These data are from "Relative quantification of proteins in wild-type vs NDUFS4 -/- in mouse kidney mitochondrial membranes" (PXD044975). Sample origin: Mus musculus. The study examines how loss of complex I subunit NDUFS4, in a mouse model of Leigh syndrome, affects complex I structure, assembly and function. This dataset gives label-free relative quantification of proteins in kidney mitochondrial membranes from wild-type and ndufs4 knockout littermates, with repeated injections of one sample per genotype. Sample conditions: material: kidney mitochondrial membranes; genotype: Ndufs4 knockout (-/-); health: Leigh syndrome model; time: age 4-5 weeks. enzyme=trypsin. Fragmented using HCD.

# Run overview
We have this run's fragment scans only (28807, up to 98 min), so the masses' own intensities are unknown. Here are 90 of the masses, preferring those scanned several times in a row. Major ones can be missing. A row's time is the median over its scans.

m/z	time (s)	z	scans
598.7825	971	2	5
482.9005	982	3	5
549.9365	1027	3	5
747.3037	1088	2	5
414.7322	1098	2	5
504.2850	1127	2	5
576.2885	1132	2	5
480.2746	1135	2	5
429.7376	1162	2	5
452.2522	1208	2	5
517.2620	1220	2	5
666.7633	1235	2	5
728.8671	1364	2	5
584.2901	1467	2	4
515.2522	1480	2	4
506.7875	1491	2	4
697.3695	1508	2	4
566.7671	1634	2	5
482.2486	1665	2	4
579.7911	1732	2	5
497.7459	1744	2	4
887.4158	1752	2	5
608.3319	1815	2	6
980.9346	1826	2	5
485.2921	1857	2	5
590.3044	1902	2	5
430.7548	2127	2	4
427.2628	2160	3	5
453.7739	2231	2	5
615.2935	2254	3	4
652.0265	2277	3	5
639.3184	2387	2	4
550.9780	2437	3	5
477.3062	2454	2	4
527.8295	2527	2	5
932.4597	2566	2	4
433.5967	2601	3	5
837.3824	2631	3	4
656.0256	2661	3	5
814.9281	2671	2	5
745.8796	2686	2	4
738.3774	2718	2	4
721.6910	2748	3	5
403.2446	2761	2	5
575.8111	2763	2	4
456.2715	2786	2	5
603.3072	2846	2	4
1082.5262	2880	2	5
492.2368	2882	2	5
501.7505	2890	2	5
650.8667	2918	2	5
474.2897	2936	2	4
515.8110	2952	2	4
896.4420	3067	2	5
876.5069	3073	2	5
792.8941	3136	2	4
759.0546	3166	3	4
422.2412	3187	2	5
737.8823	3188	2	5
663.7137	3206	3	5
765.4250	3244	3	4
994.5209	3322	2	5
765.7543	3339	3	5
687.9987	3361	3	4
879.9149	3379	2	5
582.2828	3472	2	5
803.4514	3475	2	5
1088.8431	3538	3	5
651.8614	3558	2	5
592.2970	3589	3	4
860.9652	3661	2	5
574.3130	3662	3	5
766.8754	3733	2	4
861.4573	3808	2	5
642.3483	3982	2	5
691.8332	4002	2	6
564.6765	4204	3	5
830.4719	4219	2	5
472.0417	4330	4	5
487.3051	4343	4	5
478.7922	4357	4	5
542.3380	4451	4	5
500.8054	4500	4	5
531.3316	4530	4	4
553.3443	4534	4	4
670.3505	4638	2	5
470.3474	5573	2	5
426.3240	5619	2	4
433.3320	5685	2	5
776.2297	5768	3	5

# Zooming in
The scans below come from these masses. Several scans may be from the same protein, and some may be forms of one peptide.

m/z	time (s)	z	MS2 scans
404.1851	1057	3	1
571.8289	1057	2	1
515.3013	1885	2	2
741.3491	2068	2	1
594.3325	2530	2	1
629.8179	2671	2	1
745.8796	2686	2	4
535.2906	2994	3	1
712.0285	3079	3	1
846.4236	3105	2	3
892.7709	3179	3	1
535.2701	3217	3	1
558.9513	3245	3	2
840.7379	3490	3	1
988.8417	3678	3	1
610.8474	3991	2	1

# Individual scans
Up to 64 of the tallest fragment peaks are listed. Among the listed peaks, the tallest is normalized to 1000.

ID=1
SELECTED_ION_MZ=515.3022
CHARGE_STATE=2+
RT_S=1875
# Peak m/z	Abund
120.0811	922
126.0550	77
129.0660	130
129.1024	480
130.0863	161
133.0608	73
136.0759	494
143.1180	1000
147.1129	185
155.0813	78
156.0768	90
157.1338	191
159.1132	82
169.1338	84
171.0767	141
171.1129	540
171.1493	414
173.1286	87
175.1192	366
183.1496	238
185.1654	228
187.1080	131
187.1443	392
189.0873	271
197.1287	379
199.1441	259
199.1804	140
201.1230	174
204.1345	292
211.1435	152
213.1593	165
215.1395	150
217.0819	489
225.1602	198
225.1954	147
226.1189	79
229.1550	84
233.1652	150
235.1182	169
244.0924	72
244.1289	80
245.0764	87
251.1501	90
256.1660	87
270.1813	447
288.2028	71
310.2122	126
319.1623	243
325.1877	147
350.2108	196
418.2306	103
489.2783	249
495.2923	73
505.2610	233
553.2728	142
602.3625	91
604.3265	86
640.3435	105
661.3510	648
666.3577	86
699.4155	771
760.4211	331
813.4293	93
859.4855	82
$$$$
Best candidate: GIVVGVSVDGK
Reliability: 99%
Labelled peaks: y1-H2O+ 129.1024 | y1-NH3+ 130.0863 | a2+ 143.1180 | y1+ 147.1129 | b2+ 171.1129 | y2-NH3+ 187.1080 | y2+ 204.1345 | y5-H2O++ 244.1289 | internal VVG 256.1660 | b3+ 270.1813 | y3+ 319.1623 | y4+ 418.2306 | y5+ 505.2610 | y6+ 604.3265 | y7+ 661.3510 | y8+ 760.4211 | y9+ 859.4855

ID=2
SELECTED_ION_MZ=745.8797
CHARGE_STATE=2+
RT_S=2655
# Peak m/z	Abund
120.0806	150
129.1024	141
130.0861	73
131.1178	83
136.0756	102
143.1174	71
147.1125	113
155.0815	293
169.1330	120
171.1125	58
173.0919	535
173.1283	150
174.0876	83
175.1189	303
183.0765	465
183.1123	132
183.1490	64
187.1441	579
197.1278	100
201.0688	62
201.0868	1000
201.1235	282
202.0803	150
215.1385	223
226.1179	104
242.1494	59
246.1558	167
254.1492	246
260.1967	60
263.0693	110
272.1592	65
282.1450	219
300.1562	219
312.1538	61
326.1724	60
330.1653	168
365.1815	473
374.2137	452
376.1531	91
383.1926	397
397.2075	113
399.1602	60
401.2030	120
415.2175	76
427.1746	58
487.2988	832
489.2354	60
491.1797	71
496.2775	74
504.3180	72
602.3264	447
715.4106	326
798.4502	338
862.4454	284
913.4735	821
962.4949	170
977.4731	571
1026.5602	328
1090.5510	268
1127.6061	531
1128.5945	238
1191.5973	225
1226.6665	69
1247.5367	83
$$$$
Best candidate: EAVTLDM(ox)LDLGAAR
Reliability: 99%
Labelled peaks: internal AV-CO 143.1174 | internal AV 171.1125 | a2+ 173.0919 | internal VT-CO 173.1283 | y1+ 175.1189 | b2-H2O+ 183.0765 | internal VT-H2O 183.1123 | internal TL-CO 187.1441 | internal TL-H2O 197.1278 | b2+ 201.0868 | internal VT 201.1235 | internal TL 215.1385 | internal LGA 242.1494 | y2+ 246.1558 | internal DM(ox) 263.0693 | a3+ 272.1592 | b3-H2O+ 282.1450 | b3+ 300.1562 | internal TLD-H2O 312.1538 | internal TLD 330.1653 | y4+ 374.2137 | internal LDM(ox) 376.1531 | b4-H2O+ 383.1926 | b4+ 401.2030 | y5+ 487.2988 | y9++ 489.2354 | internal DM(ox)LD 491.1797 | b5-H2O+ 496.2775 | y6+ 602.3264 | y7+ 715.4106 | y8-CH4SO+ 798.4502 | y8+ 862.4454 | y9-CH4SO+ 913.4735 | y9+ 977.4731 | y10-CH4SO+ 1026.5602 | y10+ 1090.5510 | y11-CH4SO+ 1127.6061 | y11+ 1191.5973 | y12-CH4SO+ 1226.6665

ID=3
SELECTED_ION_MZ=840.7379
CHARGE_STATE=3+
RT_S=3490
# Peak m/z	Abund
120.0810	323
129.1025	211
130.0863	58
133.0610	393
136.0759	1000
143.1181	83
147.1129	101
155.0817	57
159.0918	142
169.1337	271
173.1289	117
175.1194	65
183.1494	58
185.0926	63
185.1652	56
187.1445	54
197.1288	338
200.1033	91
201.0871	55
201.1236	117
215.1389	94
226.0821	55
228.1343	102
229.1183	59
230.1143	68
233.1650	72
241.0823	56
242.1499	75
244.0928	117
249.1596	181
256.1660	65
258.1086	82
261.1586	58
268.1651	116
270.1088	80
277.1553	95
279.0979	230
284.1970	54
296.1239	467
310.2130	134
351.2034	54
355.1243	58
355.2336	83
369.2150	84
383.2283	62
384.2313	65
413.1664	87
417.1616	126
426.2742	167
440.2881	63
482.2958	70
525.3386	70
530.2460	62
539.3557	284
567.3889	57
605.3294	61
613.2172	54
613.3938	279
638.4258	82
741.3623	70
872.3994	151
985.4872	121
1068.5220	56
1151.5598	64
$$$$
Best candidate: IFHDLDMLTTVQEENEPVIYN
Reliability: 90%
Labelled peaks: imm F 120.0810 | y1+ 133.0610 | imm Y 136.0759 | a2+ 233.1650 | b2+ 261.1586 | y2-NH3+ 279.0979 | y2+ 296.1239 | internal PVI 310.2130 | y5+ 605.3294 | b6+ 741.3623 | b7+ 872.3994 | b8+ 985.4872 | b9-H2O+ 1068.5220

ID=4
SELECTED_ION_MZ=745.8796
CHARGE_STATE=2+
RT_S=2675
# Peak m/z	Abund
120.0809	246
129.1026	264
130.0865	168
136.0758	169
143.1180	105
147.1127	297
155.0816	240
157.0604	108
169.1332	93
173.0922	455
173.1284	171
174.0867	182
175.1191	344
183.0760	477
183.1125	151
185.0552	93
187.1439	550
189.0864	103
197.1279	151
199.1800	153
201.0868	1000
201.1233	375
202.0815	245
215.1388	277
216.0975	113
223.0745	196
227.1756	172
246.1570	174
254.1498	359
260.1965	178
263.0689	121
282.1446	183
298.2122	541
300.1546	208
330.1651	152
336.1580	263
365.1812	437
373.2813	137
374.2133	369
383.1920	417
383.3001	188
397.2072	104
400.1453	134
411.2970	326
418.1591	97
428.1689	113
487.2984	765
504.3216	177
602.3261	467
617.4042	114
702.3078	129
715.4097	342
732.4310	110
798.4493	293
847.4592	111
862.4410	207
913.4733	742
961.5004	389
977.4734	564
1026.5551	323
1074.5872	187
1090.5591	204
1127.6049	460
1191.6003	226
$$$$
The same precursor as scan 2 and at about the same time. The peaks in common include scan 2's y4+, y5+, y6+, y7+, y8+, y9+, y10+ and y11+.
Best candidate: EAVTLDM(ox)LDLGAAR
Reliability: 99%
Labelled peaks: a2+ 173.0922 | y1+ 175.1191 | b2-H2O+ 183.0760 | b2+ 201.0868 | y2+ 246.1570 | b3-H2O+ 282.1446 | b3+ 300.1546 | internal TLD 330.1651 | y4+ 374.2133 | b4-H2O+ 383.1920 | y5+ 487.2984 | y6+ 602.3261 | y7+ 715.4097 | y8-CH4SO+ 798.4493 | y8+ 862.4410 | y9-CH4SO+ 913.4733 | y9+ 977.4734 | y10-CH4SO+ 1026.5551 | y10+ 1090.5591 | y11-CH4SO+ 1127.6049 | y11+ 1191.6003

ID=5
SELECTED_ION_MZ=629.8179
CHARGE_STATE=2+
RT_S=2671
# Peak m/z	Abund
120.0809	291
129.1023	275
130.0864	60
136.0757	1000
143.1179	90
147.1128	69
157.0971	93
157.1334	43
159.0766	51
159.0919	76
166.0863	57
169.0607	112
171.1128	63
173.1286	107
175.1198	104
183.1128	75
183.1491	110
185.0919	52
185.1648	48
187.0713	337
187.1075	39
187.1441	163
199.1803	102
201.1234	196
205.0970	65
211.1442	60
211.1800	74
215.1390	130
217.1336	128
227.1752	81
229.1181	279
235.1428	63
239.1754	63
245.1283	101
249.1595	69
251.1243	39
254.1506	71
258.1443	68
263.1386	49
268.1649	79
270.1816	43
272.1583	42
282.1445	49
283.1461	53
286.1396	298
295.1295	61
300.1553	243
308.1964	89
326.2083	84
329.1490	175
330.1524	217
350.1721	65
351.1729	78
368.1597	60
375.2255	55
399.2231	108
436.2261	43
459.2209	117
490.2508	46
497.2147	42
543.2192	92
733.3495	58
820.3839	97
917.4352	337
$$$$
Best candidate: IDIPSGWDVEK
Reliability: 99%
Labelled peaks: y1-H2O+ 129.1023 | y1-NH3+ 130.0864 | y1+ 147.1128 | imm W 159.0919 | a2+ 201.1234 | b2+ 229.1181 | y2-H2O+ 258.1443 | y5-NH3++ 330.1524 | y3+ 375.2255 | y8++ 459.2209 | y4+ 490.2508 | internal PSGWD 543.2192 | y6+ 733.3495 | y7+ 820.3839 | y8+ 917.4352

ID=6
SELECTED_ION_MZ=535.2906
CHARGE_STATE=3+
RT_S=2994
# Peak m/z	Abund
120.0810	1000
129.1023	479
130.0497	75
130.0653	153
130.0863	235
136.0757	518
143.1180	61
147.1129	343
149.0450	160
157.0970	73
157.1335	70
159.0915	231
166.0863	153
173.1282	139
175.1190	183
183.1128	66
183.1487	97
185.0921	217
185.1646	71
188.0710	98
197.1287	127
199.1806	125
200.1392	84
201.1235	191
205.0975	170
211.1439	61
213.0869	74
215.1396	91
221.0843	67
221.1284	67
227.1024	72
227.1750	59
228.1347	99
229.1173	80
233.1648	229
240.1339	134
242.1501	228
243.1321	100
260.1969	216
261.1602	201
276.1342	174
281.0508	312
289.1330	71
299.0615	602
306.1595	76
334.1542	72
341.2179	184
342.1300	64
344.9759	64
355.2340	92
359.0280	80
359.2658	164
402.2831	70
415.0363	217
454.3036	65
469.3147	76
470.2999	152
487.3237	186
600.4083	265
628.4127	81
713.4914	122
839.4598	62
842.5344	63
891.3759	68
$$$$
Best candidate: DPEKYEELLQVIK
Reliability: 99%
Labelled peaks: y1-H2O+ 129.1023 | y1-NH3+ 130.0863 | imm Y 136.0757 | y1+ 147.1129 | a2+ 185.0921 | b2+ 213.0869 | b4-NH3++ 227.1024 | y2+ 260.1969 | internal LQV 341.2179 | b3+ 342.1300 | internal LLQ 355.2340 | y3+ 359.2658 | internal LLQV 454.3036 | y4-H2O+ 469.3147 | y4-NH3+ 470.2999 | y4+ 487.3237 | y5+ 600.4083 | y6+ 713.4914 | y7+ 842.5344 | b7+ 891.3759

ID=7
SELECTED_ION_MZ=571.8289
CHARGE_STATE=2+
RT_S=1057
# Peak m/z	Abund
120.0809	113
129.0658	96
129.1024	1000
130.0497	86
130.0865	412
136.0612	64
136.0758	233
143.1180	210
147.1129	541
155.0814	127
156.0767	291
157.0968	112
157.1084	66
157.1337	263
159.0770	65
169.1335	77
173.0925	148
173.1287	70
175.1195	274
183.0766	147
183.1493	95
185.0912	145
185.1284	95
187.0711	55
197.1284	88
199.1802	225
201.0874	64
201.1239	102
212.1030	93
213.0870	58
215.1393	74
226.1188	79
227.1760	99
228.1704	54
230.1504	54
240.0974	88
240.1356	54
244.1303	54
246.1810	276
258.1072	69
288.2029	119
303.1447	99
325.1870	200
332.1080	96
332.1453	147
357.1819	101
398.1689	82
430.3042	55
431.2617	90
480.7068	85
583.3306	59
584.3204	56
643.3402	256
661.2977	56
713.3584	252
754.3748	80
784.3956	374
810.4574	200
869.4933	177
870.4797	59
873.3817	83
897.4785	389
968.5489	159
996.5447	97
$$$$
Best candidate: RIEANEALVK
Reliability: 99%
Labelled peaks: y1-H2O+ 129.1024 | y1-NH3+ 130.0865 | y1+ 147.1129 | y2-H2O+ 228.1704 | y2+ 246.1810 | b6++ 357.1819 | y4+ 430.3042 | b5+ 584.3204 | b6+ 713.3584 | b7+ 784.3956 | b8+ 897.4785 | y9-H2O+ 968.5489 | b9+ 996.5447

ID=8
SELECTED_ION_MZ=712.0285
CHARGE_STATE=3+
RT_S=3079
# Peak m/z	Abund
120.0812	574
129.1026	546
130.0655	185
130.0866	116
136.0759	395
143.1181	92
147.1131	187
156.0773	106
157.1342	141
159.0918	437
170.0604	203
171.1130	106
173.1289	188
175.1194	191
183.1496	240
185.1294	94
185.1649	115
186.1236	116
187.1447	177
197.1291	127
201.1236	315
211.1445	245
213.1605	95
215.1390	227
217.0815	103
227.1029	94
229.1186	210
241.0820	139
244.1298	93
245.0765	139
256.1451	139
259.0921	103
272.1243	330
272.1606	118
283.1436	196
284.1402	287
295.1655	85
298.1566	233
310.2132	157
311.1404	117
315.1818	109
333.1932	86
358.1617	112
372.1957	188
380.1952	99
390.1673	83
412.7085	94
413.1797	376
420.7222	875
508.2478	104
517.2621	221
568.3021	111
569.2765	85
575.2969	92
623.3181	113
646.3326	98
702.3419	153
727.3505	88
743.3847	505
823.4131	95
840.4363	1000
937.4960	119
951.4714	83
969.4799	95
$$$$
Best candidate: WKPWEPLVEEPPANQWK
Reliability: 99%
Labelled peaks: y1-H2O+ 129.1026 | y1-NH3+ 130.0866 | y1+ 147.1131 | imm W 159.0918 | b2-NH3+ 298.1566 | internal PLV 310.2132 | b2+ 315.1818 | y2+ 333.1932 | internal VEE 358.1617 | y6++ 372.1957 | internal PPAN 380.1952 | b6++ 412.7085 | internal PWE 413.1797 | y7++ 420.7222 | internal PLVEE 568.3021 | y4+ 575.2969 | internal PWEPL 623.3181 | y5+ 646.3326 | b5+ 727.3505 | y6+ 743.3847 | y7-NH3+ 823.4131 | y7+ 840.4363 | b7+ 937.4960 | y8-H2O+ 951.4714 | y8+ 969.4799

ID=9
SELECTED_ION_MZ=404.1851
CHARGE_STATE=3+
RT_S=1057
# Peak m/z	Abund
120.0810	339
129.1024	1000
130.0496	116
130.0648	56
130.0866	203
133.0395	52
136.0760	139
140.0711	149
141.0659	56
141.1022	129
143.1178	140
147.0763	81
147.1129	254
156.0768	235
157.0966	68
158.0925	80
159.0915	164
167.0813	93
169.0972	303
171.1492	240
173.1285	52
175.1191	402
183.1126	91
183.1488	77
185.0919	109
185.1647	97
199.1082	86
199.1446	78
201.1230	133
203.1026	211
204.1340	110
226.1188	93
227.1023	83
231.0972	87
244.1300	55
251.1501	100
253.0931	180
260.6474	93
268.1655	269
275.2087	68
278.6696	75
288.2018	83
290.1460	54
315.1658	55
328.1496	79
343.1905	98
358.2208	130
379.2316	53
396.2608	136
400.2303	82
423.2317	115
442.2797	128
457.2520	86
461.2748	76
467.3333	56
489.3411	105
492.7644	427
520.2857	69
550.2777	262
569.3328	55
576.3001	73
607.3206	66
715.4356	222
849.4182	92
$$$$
Best candidate: TEMSWDKEGK
Reliability: 90%
Labelled peaks: y1-H2O+ 129.1024 | y1-NH3+ 130.0866 | y1+ 147.1129 | imm W 159.0915 | a2+ 203.1026 | y2+ 204.1340 | b2+ 231.0972 | y3-H2O+ 315.1658 | y4+ 461.2748 | y5+ 576.3001 | y7+ 849.4182

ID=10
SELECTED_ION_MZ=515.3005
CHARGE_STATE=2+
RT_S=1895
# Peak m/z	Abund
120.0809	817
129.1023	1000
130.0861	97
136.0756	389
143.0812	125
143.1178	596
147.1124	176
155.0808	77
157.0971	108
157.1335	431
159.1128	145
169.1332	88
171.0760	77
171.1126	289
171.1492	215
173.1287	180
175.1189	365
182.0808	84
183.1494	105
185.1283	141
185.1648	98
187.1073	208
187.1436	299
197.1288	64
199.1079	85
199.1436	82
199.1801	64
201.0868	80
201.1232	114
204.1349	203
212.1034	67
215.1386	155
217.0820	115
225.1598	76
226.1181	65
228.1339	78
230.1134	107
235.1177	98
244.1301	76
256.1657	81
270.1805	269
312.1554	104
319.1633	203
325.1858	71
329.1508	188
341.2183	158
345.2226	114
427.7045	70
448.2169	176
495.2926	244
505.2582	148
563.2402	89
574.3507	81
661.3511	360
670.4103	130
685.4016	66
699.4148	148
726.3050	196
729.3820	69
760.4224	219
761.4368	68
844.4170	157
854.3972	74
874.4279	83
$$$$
Same precursor as scan 1 and at about the same time. Recurring here: scan 1's b2+, b3+, y1+, y2+, y3+, y5+, y7+ and y8+.
Best candidate: GIVVGVSVDGK
Reliability: 99%
Labelled peaks: y1-H2O+ 129.1023 | y1-NH3+ 130.0861 | a2+ 143.1178 | y1+ 147.1124 | b2+ 171.1126 | y2-NH3+ 187.1073 | y2+ 204.1349 | y5-H2O++ 244.1301 | internal VVG 256.1657 | b3+ 270.1805 | y3+ 319.1633 | y5+ 505.2582 | y7+ 661.3511 | y8+ 760.4224

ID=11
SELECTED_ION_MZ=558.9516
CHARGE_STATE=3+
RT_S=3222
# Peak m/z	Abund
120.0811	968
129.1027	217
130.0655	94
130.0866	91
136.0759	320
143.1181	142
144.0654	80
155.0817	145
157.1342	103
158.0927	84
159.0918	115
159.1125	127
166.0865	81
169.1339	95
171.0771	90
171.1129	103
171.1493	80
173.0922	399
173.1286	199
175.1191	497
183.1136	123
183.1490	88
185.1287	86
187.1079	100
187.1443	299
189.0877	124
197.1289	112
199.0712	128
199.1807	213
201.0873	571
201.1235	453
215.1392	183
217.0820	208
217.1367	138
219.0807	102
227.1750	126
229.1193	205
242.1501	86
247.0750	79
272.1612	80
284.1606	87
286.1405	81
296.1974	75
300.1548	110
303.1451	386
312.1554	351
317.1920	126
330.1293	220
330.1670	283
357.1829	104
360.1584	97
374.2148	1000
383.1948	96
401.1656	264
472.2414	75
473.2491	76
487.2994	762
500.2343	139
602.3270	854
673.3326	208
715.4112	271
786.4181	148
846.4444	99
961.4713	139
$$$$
Relative to scan 2, this peptide measures about 184.09 Da heavier. The peaks in common include scan 2's y1+, y4+, y5+, y6+ and y7+.
Best candidate: AEEAVTLDMLDLGAAR
Reliability: 99%
Labelled peaks: internal AV-CO 143.1181 | y1-NH3+ 158.0927 | internal AV 171.1129 | a2+ 173.0922 | internal VT-CO 173.1286 | y1+ 175.1191 | internal VT-H2O 183.1136 | internal TL-CO 187.1443 | internal TL-H2O 197.1289 | b2+ 201.0873 | internal VT 201.1235 | internal TL 215.1392 | internal DM-CO 219.0807 | internal LD 229.1193 | internal LGA 242.1501 | internal DM 247.0750 | internal AVT 272.1612 | internal DLG 286.1405 | internal EAV 300.1548 | internal TLD-H2O 312.1554 | y3+ 317.1920 | b3+ 330.1293 | internal TLD 330.1670 | y4-NH3+ 357.1829 | internal LDM 360.1584 | y4+ 374.2148 | b4+ 401.1656 | y9-H2O++ 472.2414 | y5+ 487.2994 | b5+ 500.2343 | y6+ 602.3270 | y7+ 715.4112 | y8+ 846.4444 | y9+ 961.4713

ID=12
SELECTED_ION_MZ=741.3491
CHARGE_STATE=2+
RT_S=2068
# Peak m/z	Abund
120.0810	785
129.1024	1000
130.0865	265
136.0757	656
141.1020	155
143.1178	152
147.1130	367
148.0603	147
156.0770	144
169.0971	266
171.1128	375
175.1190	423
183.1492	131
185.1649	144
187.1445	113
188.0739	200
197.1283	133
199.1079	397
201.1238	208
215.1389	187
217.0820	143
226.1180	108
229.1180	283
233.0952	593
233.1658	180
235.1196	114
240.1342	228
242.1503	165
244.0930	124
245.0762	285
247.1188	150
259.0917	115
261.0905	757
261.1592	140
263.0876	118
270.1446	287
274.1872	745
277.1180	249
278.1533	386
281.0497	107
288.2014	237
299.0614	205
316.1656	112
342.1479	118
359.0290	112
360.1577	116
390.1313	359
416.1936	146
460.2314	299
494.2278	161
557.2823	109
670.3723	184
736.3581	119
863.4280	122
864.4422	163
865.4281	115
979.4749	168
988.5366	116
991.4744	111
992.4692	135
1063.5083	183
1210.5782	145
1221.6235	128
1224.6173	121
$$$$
Best candidate: MEEIDKEISEMK
Reliability: 99%
Labelled peaks: y1-H2O+ 129.1024 | y1-NH3+ 130.0865 | y1+ 147.1130 | a2+ 233.0952 | b2+ 261.0905 | y2+ 278.1533 | b3+ 390.1313 | y4+ 494.2278 | y6+ 736.3581 | y7+ 864.4422 | y8+ 979.4749

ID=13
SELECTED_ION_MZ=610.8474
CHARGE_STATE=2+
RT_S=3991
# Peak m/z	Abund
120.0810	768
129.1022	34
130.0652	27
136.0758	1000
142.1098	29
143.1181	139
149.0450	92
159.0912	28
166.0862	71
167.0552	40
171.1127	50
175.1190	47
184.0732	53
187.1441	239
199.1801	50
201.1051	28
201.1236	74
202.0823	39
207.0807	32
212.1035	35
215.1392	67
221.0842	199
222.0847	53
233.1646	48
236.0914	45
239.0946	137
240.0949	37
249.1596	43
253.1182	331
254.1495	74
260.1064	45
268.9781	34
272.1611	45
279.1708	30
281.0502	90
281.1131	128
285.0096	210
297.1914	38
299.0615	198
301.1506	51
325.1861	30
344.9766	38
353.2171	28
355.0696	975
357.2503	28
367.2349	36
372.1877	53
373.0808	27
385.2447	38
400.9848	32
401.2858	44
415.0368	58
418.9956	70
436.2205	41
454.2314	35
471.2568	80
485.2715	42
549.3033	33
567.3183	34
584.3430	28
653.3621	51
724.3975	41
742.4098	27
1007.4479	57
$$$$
Best candidate: AVSNVIASLIYA
Reliability: 85%
Labelled peaks: imm Y 136.0758 | a2+ 143.1181 | b2+ 171.1127 | y2+ 253.1182 | internal IAS-H2O 254.1495 | internal IAS 272.1611 | internal VSN 301.1506 | b4+ 372.1877 | internal IASL 385.2447 | b5-NH3+ 454.2314 | b5+ 471.2568 | b6-NH3+ 567.3183 | b6+ 584.3430 | b8-H2O+ 724.3975 | b8+ 742.4098

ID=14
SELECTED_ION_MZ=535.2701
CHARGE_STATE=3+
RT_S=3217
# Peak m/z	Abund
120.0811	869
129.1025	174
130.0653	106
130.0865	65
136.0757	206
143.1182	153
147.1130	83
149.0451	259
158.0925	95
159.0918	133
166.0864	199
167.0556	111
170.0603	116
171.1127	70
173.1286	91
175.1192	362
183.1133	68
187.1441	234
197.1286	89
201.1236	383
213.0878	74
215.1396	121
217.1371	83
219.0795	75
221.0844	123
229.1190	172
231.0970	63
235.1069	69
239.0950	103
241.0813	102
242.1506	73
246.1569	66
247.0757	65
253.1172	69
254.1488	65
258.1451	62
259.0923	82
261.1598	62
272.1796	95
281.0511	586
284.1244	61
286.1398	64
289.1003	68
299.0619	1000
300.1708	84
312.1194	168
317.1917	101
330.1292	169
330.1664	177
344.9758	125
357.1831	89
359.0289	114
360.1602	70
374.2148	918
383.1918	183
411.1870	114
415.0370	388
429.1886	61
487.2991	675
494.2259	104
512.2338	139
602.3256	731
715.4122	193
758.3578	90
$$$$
Against scan 11, the neutral mass is about 71.04 Da lighter. The peaks in common include scan 11's y1+, y3+, y4+, y5+, y6+ and y7+. Shifted by that mass: scan 11's b3+ to 259.0923 (b2+ here), b4+ to 330.1292 (b3+ here).
Best candidate: EEAVTLDMLDLGAAR
Reliability: 99%
Labelled peaks: y1-NH3+ 158.0925 | y1+ 175.1192 | a2+ 231.0970 | b2-H2O+ 241.0813 | internal LGA 242.1506 | y2+ 246.1569 | b2+ 259.0923 | internal DLG 286.1398 | b3-H2O+ 312.1194 | y3+ 317.1917 | b3+ 330.1292 | internal TLD 330.1664 | internal LDM 360.1602 | y4+ 374.2148 | b4-H2O+ 411.1870 | y5+ 487.2991 | b5-H2O+ 512.2338 | y6+ 602.3256 | y7+ 715.4122 | b7+ 758.3578

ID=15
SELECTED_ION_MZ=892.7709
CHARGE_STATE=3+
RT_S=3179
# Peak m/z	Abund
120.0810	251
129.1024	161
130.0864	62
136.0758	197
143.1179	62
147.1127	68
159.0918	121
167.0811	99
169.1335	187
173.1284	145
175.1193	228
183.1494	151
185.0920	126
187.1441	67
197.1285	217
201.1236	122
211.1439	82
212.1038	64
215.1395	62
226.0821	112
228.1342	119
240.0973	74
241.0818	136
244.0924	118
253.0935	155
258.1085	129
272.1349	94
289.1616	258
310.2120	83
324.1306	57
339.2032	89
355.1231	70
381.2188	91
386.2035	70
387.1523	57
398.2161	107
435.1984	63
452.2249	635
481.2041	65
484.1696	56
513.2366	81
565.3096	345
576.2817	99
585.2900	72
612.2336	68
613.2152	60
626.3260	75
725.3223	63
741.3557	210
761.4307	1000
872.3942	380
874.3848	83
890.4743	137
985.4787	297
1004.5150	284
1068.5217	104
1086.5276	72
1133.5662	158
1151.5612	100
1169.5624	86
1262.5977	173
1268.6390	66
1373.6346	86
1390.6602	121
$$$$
Relative to scan 3, the neutral mass is about 156.10 Da heavier. Shared peaks include scan 3's b6+, b7+ and b8+. Moved by the same mass: scan 3's y1+ to 289.1616 (y2+ here), y2+ to 452.2249 (y3+ here), y5+ to 761.4307 (y6+ here).
Best candidate: IFHDLDMLTTVQEENEPVIYNR
Reliability: 99%
Labelled peaks: imm F 120.0810 | imm Y 136.0758 | internal PV-CO 169.1335 | internal TV-CO 173.1284 | y1+ 175.1193 | internal LT-CO 187.1441 | internal PV 197.1285 | internal TV 201.1236 | internal LT 215.1395 | internal EN-H2O 226.0821 | internal VQ 228.1342 | internal QE-H2O 240.0973 | internal EN 244.0924 | internal HD 253.0935 | internal QE 258.1085 | y2-NH3+ 272.1349 | y2+ 289.1616 | internal PVI 310.2120 | y6++ 381.2188 | internal QEE 387.1523 | b3+ 398.2161 | y3-NH3+ 435.1984 | y3+ 452.2249 | internal HDLD 481.2041 | y4+ 565.3096 | b10-H2O++ 585.2900 | b5+ 626.3260 | b6+ 741.3557 | y6+ 761.4307 | b7+ 872.3942 | y7+ 890.4743 | b8+ 985.4787 | y8+ 1004.5150 | b9-H2O+ 1068.5217 | b9+ 1086.5276 | y9+ 1133.5662 | b10-H2O+ 1169.5624 | y10+ 1262.5977 | b11-H2O+ 1268.6390 | y11-NH3+ 1373.6346 | y11+ 1390.6602

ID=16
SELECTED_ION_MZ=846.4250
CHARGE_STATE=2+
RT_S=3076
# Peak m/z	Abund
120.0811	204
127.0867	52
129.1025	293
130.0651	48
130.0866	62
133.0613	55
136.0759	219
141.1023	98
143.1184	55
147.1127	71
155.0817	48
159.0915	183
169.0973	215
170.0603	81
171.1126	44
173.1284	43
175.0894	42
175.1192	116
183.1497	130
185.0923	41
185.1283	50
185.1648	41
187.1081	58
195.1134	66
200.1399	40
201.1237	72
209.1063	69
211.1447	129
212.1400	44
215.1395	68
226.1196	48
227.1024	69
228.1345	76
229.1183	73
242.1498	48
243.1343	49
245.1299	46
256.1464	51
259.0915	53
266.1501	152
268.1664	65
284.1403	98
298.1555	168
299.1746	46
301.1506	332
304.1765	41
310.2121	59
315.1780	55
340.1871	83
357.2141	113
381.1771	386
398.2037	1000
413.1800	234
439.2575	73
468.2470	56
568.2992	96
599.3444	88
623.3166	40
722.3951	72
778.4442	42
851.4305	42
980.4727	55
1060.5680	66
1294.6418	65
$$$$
Relative to scan 8, the neutral mass is about 442.23 Da lighter. The peaks in common include that scan's b2+. Shifted by that mass: that scan's y6+ to 301.1506 (y3+ here), y7+ to 398.2037 (y4+ here).
Best candidate: WKPWEPLVEEPPAN
Reliability: 55%
Labelled peaks: y1+ 133.0613 | imm W 159.0915 | internal PPA 266.1501 | b2-NH3+ 298.1555 | y3+ 301.1506 | internal PLV 310.2121 | b2+ 315.1780 | internal EPL 340.1871 | y4-NH3+ 381.1771 | y4+ 398.2037 | internal PWE 413.1800 | internal EPLV 439.2575 | internal PLVEE 568.2992 | internal PWEPL 623.3166 | y8-NH3+ 851.4305 | b10+ 1294.6418

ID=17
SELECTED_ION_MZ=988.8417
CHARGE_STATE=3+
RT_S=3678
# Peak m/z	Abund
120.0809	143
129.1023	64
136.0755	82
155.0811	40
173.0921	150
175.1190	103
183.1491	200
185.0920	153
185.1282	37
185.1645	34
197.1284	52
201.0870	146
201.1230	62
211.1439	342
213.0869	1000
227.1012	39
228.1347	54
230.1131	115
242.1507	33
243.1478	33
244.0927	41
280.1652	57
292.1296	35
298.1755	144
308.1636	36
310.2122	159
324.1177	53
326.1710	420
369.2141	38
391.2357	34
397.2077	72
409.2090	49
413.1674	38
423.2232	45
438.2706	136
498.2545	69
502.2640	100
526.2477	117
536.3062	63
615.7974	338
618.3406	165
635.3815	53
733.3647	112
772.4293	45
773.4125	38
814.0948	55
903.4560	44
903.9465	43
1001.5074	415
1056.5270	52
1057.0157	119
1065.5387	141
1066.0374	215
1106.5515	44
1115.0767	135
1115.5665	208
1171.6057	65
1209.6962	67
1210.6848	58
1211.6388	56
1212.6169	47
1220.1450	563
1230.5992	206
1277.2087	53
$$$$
Best candidate: AEPDLPLVQPVFITVDPERDDVAAMAR
Reliability: 90%
Labelled peaks: imm F 120.0809 | a2+ 173.0921 | y1+ 175.1190 | b2+ 201.0870 | internal VAA 242.1507 | internal PLV 310.2122 | internal PDL 326.1710 | b4+ 413.1674 | internal PDLP 423.2232 | internal PLVQ 438.2706 | a5+ 498.2545 | b5+ 526.2477 | internal PDLPL 536.3062 | y11++ 615.7974 | y6+ 618.3406 | internal PDLPLV 635.3815 | y7+ 733.3647 | y16++ 903.4560 | y18++ 1001.5074 | y19-H2O++ 1056.5270 | y19-NH3++ 1057.0157 | y19++ 1065.5387 | y19++ isotope 1066.0374 | y20-NH3++ 1106.5515 | y20++ 1115.0767 | y21++ 1171.6057 | y22-NH3++ 1211.6388 | y22++ 1220.1450 | y11+ 1230.5992

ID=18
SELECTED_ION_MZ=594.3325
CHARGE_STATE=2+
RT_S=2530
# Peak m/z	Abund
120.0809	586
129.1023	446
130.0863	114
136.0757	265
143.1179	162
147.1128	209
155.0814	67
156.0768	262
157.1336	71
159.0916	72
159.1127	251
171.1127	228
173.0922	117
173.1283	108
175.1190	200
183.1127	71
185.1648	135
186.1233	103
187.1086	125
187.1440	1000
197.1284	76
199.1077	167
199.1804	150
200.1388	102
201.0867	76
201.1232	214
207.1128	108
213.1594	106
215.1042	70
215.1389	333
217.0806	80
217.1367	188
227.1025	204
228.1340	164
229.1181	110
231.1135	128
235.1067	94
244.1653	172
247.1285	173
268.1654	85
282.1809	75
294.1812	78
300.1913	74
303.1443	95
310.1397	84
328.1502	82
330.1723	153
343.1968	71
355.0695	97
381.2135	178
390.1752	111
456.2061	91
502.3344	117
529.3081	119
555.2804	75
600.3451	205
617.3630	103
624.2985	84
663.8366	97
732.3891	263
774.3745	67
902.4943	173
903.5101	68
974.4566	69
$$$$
Best candidate: ATLGIN(deam)DTLIR
Reliability: 90%
Labelled peaks: b2-H2O+ 155.0814 | b2+ 173.0922 | y1+ 175.1190 | b3-H2O+ 268.1654 | b4+ 343.1968 | y4+ 502.3344 | y5+ 617.3630 | y6+ 732.3891 | y8+ 902.4943

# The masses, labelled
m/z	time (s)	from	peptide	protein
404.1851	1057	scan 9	TEMSWDKEGK	Lactb
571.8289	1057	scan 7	RIEANEALVK	Atp5f1d
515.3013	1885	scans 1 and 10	GIVVGVSVDGK	Lactb
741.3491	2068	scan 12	MEEIDKEISEMK	Arpc4
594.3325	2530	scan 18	ATLGIN(deam)DTLIR	Cth
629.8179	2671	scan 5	IDIPSGWDVEK	Naxe
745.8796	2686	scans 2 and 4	EAVTLDM(ox)LDLGAAR	Atp5f1d
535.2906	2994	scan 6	DPEKYEELLQVIK	Coq7
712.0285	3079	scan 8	WKPWEPLVEEPPANQWK	Ndufa5
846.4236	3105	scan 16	WKPWEPLVEEPPAN (uncertain)	Ndufa5, if the peptide is right
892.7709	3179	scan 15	IFHDLDMLTTVQEENEPVIYNR	Lactb
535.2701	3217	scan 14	EEAVTLDMLDLGAAR	Atp5f1d
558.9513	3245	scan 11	AEEAVTLDMLDLGAAR	Atp5f1d
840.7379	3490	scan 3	IFHDLDMLTTVQEENEPVIYN	Lactb
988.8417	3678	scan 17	AEPDLPLVQPVFITVDPERDDVAAMAR	Sco2
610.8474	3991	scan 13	AVSNVIASLIYA	Cyp2d26

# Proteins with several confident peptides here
- Scans 1, 3, 9, 10 and 15: 4 peptides of Serine beta-lactamase-like protein LACTB, mitochondrial (Lactb, Q9EP89). These scans cover residues 124-134, 354-375 and 454-463 of its 551 residues.
- Scans 2, 4, 7, 11 and 14: 4 peptides of ATP synthase F(1) complex subunit delta, mitochondrial (Atp5f1d, Q9D3D9). These scans cover residues 116-131 and 156-165 of its 168 residues.